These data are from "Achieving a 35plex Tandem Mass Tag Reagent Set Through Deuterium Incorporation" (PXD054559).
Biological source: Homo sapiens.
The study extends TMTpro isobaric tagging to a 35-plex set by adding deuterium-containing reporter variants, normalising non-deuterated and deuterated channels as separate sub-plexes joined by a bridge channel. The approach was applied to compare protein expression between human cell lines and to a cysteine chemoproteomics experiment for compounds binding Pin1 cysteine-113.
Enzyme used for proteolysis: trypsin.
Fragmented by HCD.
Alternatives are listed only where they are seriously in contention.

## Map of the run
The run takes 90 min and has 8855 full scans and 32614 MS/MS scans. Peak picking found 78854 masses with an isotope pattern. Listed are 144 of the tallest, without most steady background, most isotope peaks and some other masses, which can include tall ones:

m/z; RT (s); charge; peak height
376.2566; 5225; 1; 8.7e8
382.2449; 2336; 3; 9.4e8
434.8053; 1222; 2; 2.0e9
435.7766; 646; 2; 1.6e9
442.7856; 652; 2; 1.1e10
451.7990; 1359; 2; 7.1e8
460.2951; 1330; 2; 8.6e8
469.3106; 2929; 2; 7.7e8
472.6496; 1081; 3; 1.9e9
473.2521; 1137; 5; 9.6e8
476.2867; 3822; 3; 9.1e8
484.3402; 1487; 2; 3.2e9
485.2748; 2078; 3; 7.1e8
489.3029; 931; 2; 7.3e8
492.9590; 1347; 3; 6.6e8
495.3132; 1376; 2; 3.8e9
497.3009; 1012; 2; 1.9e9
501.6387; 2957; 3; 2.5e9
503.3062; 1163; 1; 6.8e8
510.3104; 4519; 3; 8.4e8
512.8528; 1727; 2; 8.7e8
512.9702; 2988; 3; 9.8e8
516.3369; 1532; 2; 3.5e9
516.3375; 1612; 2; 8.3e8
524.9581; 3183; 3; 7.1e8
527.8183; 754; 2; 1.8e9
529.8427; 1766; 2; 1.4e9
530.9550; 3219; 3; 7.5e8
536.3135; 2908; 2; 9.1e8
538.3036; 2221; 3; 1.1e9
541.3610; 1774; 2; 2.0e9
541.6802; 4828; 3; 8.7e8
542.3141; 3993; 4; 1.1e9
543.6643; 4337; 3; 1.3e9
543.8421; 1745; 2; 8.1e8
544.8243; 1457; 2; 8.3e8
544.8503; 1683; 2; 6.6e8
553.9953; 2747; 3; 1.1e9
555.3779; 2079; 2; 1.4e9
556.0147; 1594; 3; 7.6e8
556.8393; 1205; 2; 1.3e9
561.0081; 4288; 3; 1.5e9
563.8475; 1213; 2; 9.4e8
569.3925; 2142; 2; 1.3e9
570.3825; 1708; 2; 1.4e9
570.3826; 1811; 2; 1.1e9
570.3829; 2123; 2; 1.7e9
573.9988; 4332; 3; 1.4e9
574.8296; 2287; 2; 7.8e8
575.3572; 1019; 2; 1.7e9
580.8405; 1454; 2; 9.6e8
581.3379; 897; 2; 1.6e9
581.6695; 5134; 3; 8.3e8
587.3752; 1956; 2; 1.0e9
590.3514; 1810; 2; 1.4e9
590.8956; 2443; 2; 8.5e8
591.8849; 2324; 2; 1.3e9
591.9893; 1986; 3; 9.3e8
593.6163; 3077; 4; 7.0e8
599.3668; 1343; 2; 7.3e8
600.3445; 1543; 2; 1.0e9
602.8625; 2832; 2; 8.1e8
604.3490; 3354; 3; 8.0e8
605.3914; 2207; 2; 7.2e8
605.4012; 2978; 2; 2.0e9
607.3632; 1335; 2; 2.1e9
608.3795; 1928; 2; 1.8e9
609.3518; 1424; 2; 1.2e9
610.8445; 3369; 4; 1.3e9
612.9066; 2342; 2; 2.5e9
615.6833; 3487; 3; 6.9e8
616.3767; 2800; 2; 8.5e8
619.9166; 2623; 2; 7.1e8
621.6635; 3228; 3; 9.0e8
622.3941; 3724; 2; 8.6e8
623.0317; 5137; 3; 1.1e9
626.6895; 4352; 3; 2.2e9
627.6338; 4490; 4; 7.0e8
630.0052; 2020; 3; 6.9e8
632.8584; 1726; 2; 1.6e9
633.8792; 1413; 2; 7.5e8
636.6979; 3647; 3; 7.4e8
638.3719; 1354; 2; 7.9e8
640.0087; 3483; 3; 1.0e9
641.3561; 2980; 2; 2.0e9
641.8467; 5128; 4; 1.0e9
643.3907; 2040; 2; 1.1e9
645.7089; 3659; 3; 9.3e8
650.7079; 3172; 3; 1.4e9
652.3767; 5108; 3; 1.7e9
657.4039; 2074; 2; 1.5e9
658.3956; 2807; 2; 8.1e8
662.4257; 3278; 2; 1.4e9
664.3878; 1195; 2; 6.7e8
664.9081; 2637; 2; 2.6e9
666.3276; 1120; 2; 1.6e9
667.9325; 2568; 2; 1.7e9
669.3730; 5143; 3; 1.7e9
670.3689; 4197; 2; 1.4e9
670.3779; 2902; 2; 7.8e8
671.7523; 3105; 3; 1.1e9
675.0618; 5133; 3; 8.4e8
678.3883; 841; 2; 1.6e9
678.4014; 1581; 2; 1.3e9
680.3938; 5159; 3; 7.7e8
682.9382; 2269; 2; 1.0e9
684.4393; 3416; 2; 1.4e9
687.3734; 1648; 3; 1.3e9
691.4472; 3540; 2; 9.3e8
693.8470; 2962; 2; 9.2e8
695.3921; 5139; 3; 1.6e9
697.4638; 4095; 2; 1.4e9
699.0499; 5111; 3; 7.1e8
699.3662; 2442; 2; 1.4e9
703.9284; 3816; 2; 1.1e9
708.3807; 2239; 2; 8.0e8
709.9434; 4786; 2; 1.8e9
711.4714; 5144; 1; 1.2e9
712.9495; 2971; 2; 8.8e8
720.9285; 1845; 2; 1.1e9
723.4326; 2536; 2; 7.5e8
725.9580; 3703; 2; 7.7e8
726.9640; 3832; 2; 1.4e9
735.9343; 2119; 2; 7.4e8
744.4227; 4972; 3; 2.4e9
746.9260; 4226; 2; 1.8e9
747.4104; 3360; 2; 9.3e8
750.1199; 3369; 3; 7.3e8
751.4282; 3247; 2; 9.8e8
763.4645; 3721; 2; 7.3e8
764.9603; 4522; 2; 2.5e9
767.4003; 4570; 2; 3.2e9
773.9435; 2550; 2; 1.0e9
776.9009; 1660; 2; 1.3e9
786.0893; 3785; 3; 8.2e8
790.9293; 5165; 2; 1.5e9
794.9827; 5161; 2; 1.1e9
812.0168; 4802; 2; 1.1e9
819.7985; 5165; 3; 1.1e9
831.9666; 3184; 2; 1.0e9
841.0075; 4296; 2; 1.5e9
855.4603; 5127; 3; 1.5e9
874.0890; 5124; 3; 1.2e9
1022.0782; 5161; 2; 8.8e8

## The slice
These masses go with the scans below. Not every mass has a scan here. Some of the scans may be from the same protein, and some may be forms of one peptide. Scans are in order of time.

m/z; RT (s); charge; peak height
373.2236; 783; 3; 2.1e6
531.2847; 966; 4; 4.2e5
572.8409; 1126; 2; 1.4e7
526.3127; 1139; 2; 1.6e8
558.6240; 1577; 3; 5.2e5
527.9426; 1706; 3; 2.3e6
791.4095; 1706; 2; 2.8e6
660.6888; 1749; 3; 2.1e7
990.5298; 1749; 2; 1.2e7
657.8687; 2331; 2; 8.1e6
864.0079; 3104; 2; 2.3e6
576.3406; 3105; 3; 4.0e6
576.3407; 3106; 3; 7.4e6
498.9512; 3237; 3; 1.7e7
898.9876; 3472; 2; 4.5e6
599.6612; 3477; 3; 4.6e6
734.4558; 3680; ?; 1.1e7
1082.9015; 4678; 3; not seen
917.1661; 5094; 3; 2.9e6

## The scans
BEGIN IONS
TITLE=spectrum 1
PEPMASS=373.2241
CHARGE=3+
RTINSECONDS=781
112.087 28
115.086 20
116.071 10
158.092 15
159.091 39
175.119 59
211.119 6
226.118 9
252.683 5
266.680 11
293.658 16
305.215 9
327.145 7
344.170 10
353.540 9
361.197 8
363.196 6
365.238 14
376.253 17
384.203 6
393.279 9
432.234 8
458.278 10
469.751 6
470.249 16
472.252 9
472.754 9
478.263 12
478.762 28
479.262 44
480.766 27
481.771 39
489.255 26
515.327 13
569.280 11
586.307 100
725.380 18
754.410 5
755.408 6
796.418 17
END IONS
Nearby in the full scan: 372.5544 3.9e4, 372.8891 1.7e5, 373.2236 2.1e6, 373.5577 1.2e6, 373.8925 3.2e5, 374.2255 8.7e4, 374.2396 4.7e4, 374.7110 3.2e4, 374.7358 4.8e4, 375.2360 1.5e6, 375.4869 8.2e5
Match: [TMTpro]-ARPGAWR
Estimated confidence: 0.99
Matched peaks: immonium R-NH3 at 112.087; y(1)-NH3 at 158.092; immonium W at 159.091; y(1) at 175.119; int(PGA) at 226.118; b(2) 2+ at 266.680; y(5) 2+ at 293.658; intact tag at 305.215; y(2)-NH3 at 344.170; y(2) at 361.197; y(6)-NH3 2+ at 363.196; b(1) at 376.253; y(3) at 432.234; y(4) at 489.255; b(2)-NH3 at 515.327; y(5)-NH3 at 569.280; y(5) at 586.307; y(6)-NH3 at 725.380

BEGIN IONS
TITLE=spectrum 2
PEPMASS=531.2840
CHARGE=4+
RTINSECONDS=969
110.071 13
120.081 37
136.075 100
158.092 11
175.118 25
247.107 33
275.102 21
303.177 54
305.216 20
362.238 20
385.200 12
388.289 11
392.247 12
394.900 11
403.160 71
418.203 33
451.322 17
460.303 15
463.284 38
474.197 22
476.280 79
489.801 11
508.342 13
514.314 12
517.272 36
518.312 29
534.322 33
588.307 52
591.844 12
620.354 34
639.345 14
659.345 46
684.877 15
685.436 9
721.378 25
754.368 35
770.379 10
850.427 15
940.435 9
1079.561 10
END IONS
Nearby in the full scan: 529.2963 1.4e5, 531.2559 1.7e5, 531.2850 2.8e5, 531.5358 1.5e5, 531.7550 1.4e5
Match: [TMTpro]-GNYDEGFGHRPHK[TMTpro]
Estimated confidence: 0.99
Matched peaks: immonium H at 110.071; immonium F at 120.081; immonium Y at 136.075; intact tag at 305.216; b(1) at 362.238; y(7) 3+ at 394.900; y(1) at 451.322; b(2) at 476.280; y(5) 2+ at 489.801; y(6) 2+ at 518.312; y(7) 2+ at 591.844; y(8) 2+ at 620.354; b(3) at 639.345; y(9) 2+ at 684.877; y(3) at 685.436; b(4) at 754.368; b(6) at 940.435

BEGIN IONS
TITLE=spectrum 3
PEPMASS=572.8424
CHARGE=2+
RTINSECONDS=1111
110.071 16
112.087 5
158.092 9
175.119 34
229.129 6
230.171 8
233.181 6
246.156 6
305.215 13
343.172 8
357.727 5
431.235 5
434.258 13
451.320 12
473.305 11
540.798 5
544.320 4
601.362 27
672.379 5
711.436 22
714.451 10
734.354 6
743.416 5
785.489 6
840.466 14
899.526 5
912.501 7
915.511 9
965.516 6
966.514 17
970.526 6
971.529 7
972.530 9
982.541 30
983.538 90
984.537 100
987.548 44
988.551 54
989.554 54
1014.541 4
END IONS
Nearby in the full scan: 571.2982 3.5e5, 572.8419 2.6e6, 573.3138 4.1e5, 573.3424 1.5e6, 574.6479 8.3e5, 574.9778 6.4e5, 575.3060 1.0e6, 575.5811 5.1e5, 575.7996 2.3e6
Match: [TMTpro]-PAQLANAR
Estimated confidence: 0.99
Matched peaks: immonium R-NH3 at 112.087; y(1)-NH3 at 158.092; y(1) at 175.119; y(2)-NH3 at 229.129; y(2) at 246.156; intact tag at 305.215; y(3)-NH3 at 343.172; y(4) at 431.235; b(2) at 473.305; y(5) at 544.320; b(3) at 601.362; y(6) at 672.379; b(4) at 714.451; y(7) at 743.416; b(5) at 785.489; b(6) at 899.526

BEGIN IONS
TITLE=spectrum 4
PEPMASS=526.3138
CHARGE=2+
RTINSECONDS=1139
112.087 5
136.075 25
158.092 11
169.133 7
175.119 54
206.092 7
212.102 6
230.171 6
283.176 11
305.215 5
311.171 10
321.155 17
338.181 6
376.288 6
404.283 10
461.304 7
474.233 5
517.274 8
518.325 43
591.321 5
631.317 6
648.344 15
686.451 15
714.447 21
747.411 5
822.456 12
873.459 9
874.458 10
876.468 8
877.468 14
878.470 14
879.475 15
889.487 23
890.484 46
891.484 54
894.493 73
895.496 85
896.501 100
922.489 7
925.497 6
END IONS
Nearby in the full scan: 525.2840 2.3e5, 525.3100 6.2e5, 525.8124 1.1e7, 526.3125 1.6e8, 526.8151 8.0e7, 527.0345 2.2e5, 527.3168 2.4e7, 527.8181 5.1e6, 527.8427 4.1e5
Match: [TMTpro]-VGGPVYR
Estimated confidence: 0.99
Matched peaks: immonium R-NH3 at 112.087; immonium Y at 136.075; y(1)-NH3 at 158.092; y(1) at 175.119; int(GGP) at 212.102; intact tag at 305.215; int(GGPV) at 311.171; y(2)-NH3 at 321.155; y(2) at 338.181; a(1) at 376.288; b(1) at 404.283; b(2) at 461.304; y(4)-NH3 at 517.274; b(3) at 518.325; y(5) at 591.321; y(6)-NH3 at 631.317; y(6) at 648.344; a(5) at 686.451; b(5) at 714.447

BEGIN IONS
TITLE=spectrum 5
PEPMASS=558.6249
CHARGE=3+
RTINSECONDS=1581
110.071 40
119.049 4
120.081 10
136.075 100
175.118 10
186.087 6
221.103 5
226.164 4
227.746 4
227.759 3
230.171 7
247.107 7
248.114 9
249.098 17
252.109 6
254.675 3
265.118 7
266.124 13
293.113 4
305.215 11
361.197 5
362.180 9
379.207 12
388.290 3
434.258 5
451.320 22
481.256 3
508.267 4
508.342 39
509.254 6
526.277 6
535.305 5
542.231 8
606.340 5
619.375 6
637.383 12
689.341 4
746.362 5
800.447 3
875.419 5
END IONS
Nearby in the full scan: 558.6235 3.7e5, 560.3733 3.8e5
Match: QHLFYGQYEGK[TMTpro]
Estimated confidence: 0.99
Matched peaks: immonium H at 110.071; immonium F at 120.081; immonium Y at 136.075; int(GQ) at 186.087; y(1) 2+ at 226.164; b(2)-H2O at 248.114; b(2)-NH3 at 249.098; y(2) 2+ at 254.675; int(YE-CO) at 265.118; b(2) at 266.124; int(YE) at 293.113; intact tag at 305.215; b(3)-H2O at 361.197; b(3)-NH3 at 362.180; b(3) at 379.207; y(1) at 451.320; b(4)-H2O at 508.267; y(2) at 508.342; b(4)-NH3 at 509.254; b(4) at 526.277; y(3)-H2O at 619.375; y(3) at 637.383; b(5) at 689.341; b(6) at 746.362; y(4) at 800.447

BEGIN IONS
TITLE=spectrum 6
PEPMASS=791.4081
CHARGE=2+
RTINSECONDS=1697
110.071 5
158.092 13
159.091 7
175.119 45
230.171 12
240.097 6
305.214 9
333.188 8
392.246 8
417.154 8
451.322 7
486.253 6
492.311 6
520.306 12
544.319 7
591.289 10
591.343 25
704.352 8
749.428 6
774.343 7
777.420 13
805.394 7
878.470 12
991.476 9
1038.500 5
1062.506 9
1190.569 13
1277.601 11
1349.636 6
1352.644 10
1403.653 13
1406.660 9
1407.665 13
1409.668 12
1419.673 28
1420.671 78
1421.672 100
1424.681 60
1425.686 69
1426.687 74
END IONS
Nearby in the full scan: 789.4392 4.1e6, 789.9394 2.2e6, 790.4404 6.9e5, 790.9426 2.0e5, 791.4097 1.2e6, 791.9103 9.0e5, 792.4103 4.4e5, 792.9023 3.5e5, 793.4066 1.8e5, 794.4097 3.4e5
Match: [TMTpro]-SGAAWTC[Carbamidomethyl]QQLR
Estimated confidence: 0.99
Matched peaks: y(1)-NH3 at 158.092; immonium W at 159.091; y(1) at 175.119; intact tag at 305.214; b(1) at 392.246; int(C[Carbamidomethyl]QQ) at 417.154; a(3) at 492.311; b(3) at 520.306; y(4) at 544.319; b(4) at 591.343; y(5) at 704.352; a(5) at 749.428; b(5) at 777.420; y(6) at 805.394; b(6) at 878.470; y(7) at 991.476; b(7) at 1038.500; y(8) at 1062.506; y(10) at 1190.569; b(9)-NH3 at 1277.601

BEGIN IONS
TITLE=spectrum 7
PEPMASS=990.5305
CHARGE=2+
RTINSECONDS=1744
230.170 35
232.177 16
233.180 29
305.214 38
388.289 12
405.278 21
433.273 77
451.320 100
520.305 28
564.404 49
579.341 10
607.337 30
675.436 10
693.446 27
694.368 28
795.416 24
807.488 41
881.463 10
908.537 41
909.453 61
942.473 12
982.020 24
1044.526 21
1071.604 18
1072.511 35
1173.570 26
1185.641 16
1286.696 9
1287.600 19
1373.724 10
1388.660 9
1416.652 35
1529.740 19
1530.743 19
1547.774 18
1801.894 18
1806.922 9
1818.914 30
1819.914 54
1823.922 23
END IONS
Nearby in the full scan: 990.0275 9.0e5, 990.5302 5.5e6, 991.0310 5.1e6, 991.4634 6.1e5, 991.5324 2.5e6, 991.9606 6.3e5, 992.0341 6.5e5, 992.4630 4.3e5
Match: [TMTpro]-QSSSTNYTNELK[TMTpro]
Estimated confidence: 0.99
Matched peaks: intact tag at 305.214; a(1) at 405.278; b(1) at 433.273; y(1) at 451.320; b(2) at 520.305; y(2) at 564.404; a(3) at 579.341; b(3) at 607.337; y(3)-H2O at 675.436; y(3) at 693.446; b(4) at 694.368; b(5) at 795.416; y(4) at 807.488; a(6) at 881.463; y(5) at 908.537; b(6) at 909.453; precursor-NH3 2+ at 982.020; y(6) at 1071.604; b(8) at 1173.570; y(7) at 1185.641; y(8) at 1286.696; y(9) at 1373.724; a(10) at 1388.660; b(10) at 1416.652; b(11) at 1529.740; b(11) M+1 at 1530.743; y(11) at 1547.774

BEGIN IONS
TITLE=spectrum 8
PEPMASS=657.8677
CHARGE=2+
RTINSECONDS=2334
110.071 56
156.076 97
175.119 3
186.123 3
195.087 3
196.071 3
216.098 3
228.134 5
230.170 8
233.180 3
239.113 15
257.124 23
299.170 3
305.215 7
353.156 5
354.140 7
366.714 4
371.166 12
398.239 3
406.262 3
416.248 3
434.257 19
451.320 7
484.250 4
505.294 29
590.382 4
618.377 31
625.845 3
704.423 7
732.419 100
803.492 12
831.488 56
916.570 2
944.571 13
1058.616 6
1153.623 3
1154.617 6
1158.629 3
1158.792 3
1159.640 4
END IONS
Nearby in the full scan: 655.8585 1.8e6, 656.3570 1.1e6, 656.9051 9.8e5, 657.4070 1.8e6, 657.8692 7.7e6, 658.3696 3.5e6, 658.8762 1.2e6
Match: [TMTpro]-EALNVINTH
Estimated confidence: 0.99
Matched peaks: immonium H at 110.071; y(1) at 156.076; int(NT) at 216.098; int(LN) at 228.134; y(2)-H2O at 239.113; y(2) at 257.124; int(ALN) at 299.170; intact tag at 305.215; y(3)-H2O at 353.156; y(3)-NH3 at 354.140; y(3) at 371.166; int(ALNV) at 398.239; a(1) at 406.262; b(1) at 434.257; y(4) at 484.250; b(2) at 505.294; a(3) at 590.382; b(3) at 618.377; a(4) at 704.423; b(4) at 732.419; a(5) at 803.492; b(5) at 831.488; a(6) at 916.570; b(6) at 944.571; b(7) at 1058.616

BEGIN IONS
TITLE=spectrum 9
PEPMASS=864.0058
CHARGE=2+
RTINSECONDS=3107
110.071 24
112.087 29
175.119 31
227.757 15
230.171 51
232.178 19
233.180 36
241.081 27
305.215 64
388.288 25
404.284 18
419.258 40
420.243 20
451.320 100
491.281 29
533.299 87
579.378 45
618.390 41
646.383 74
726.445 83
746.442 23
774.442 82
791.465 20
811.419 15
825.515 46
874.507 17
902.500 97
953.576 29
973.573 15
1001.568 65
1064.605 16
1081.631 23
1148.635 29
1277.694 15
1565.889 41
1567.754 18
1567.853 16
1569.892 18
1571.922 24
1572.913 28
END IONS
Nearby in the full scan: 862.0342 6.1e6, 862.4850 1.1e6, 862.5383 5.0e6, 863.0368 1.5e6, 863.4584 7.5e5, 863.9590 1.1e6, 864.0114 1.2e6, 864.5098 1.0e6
Match: [TMTpro]-NNIQQVFQK[TMTpro]
Estimated confidence: 0.99
Matched peaks: intact tag at 305.215; b(1) at 419.258; y(1) at 451.320; b(2) at 533.299; y(2) at 579.378; a(3) at 618.390; b(3) at 646.383; y(3) at 726.445; a(4) at 746.442; b(4) at 774.442; y(4) at 825.515; a(5) at 874.507; b(5) at 902.500; y(5) at 953.576; a(6) at 973.573; b(6) at 1001.568; y(6)-NH3 at 1064.605; y(6) at 1081.631; b(7) at 1148.635

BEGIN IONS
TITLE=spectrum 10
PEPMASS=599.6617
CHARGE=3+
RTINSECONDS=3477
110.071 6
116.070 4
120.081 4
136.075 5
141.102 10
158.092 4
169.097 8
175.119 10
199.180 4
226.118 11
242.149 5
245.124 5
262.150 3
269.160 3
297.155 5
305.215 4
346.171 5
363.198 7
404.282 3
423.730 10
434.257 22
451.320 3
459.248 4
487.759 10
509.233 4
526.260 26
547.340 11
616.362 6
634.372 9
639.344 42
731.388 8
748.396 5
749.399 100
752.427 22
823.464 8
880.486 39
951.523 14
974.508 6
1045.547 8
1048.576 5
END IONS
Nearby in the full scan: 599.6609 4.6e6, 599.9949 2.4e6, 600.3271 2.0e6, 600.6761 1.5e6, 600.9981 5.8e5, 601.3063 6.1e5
Match: [TMTpro]-ELSDPAGAIIYTSR
Estimated confidence: 0.99
Matched peaks: immonium Y at 136.075; int(PA-CO) at 141.102; y(1)-NH3 at 158.092; int(PA) at 169.097; y(1) at 175.119; int(PAG) at 226.118; int(GAI) at 242.149; y(2)-NH3 at 245.124; y(2) at 262.150; int(PAGA) at 297.155; intact tag at 305.215; y(3)-NH3 at 346.171; y(3) at 363.198; b(1) at 434.257; y(4)-NH3 at 509.233; y(4) at 526.260; b(2) at 547.340; b(3)-H2O at 616.362; b(3) at 634.372; y(5) at 639.344; b(4)-H2O at 731.388; b(4) at 749.399; y(6) at 752.427; y(7) at 823.464; y(8) at 880.486; y(9) at 951.523; b(7) at 974.508; b(8) at 1045.547; y(10) at 1048.576

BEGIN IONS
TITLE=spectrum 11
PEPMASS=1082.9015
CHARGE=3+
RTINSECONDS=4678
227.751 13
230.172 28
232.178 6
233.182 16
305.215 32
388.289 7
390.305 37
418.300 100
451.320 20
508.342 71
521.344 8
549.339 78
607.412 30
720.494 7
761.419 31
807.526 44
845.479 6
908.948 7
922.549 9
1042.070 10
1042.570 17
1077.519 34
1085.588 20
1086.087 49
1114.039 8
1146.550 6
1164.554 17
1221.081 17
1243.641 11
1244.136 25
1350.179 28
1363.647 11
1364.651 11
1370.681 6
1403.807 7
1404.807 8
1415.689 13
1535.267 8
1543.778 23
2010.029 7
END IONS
Match: [TMTpro]-IMPDSNDSPPAEREPGEVVDSLVGK[TMTpro]
Estimated confidence: 0.99
Matched peaks: intact tag at 305.215; a(1) at 390.305; b(1) at 418.300; y(1) at 451.320; y(2) at 508.342; a(2) at 521.344; b(2) at 549.339; y(3) at 607.412; y(4) at 720.494; b(4) at 761.419; y(5) at 807.526; y(6) at 922.549; y(17) 2+ at 1042.070; y(17) 2+ M+1 at 1042.570; b(7) at 1077.519; y(18) 2+ at 1085.588; y(18) 2+ M+1 at 1086.087; b(8)-H2O at 1146.550; b(8) at 1164.554; y(21) 2+ at 1243.641; y(21) 2+ M+1 at 1244.136; y(11) at 1403.807; y(11) M+1 at 1404.807

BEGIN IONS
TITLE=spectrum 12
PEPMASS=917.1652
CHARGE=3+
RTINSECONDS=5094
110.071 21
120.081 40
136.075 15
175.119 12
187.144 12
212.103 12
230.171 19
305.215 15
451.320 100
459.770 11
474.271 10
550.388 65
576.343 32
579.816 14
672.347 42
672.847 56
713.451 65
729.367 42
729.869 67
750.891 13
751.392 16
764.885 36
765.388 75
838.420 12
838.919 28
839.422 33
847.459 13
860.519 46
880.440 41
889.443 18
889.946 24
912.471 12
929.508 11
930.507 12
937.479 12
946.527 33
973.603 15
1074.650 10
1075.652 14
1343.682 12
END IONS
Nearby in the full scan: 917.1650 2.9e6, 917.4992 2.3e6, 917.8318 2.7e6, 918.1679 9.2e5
Match: [TMTpro]-RDPSSVPNADNAFTLFYVK[TMTpro]
Estimated confidence: 0.99
Matched peaks: immonium F at 120.081; immonium Y at 136.075; int(PN) at 212.103; intact tag at 305.215; y(1) at 451.320; y(2) at 550.388; b(2) at 576.343; b(10) 2+ at 672.347; b(10) 2+ M+1 at 672.847; y(3) at 713.451; b(11) 2+ at 729.367; b(11) 2+ M+1 at 729.869; b(12) 2+ at 764.885; b(13) 2+ at 838.420; b(5) at 847.459; y(4) at 860.519; b(14)-NH3 2+ at 880.440; b(6)-NH3 at 929.508; b(6)-NH3 M+1 at 930.507; b(6) at 946.527; y(5) at 973.603; y(6) at 1074.650; b(10) at 1343.682

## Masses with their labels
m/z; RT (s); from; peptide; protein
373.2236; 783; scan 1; [TMTpro]-ARPGAWR; MRPL47
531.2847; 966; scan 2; [TMTpro]-GNYDEGFGHRPHK[TMTpro]; LIMA1
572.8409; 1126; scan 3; [TMTpro]-PAQLANAR; LIMA1
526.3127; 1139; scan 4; [TMTpro]-VGGPVYR; PFAS
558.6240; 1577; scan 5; QHLFYGQYEGK[TMTpro]; IPO9
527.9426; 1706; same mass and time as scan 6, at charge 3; [TMTpro]-SGAAWTC[Carbamidomethyl]QQLR; MRPL47
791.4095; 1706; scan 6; [TMTpro]-SGAAWTC[Carbamidomethyl]QQLR; MRPL47
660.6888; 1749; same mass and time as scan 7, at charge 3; [TMTpro]-QSSSTNYTNELK[TMTpro]; LIMA1
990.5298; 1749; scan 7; [TMTpro]-QSSSTNYTNELK[TMTpro]; LIMA1
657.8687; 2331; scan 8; [TMTpro]-EALNVINTH; SRP72
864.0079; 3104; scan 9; [TMTpro]-NNIQQVFQK[TMTpro]; COG3
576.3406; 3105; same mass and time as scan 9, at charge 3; [TMTpro]-NNIQQVFQK[TMTpro]; COG3
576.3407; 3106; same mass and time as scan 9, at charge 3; [TMTpro]-NNIQQVFQK[TMTpro]; COG3
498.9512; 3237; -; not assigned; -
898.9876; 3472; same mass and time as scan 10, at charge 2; [TMTpro]-ELSDPAGAIIYTSR; PFAS
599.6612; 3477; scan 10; [TMTpro]-ELSDPAGAIIYTSR; PFAS
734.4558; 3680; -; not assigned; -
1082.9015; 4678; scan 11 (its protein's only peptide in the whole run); [TMTpro]-IMPDSNDSPPAEREPGEVVDSLVGK[TMTpro]; SPIN1 (rests on one peptide)
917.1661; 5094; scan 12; [TMTpro]-RDPSSVPNADNAFTLFYVK[TMTpro]; COG3

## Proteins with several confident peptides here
- Scans 1 and 6: 2 peptides of Large ribosomal subunit protein uL29m (MRPL47, Q9HD33). These scans cover residues 81-91 and 163-169 of its 250 residues.
- Scans 2, 3 and 7: 3 peptides of LIM domain and actin-binding protein 1 (LIMA1, Q9UHB6). These scans cover residues 281-292, 450-462 and 478-485 of its 759 residues.
- Scans 4 and 10: 2 peptides of Phosphoribosylformylglycinamidine synthase (PFAS, O15067). These scans cover residues 452-458 and 528-541 of its 1338 residues.
- Scans 9 and 12: 2 peptides of Conserved oligomeric Golgi complex subunit 3 (COG3, Q96JB2). These scans cover residues 281-299 and 787-795 of its 828 residues.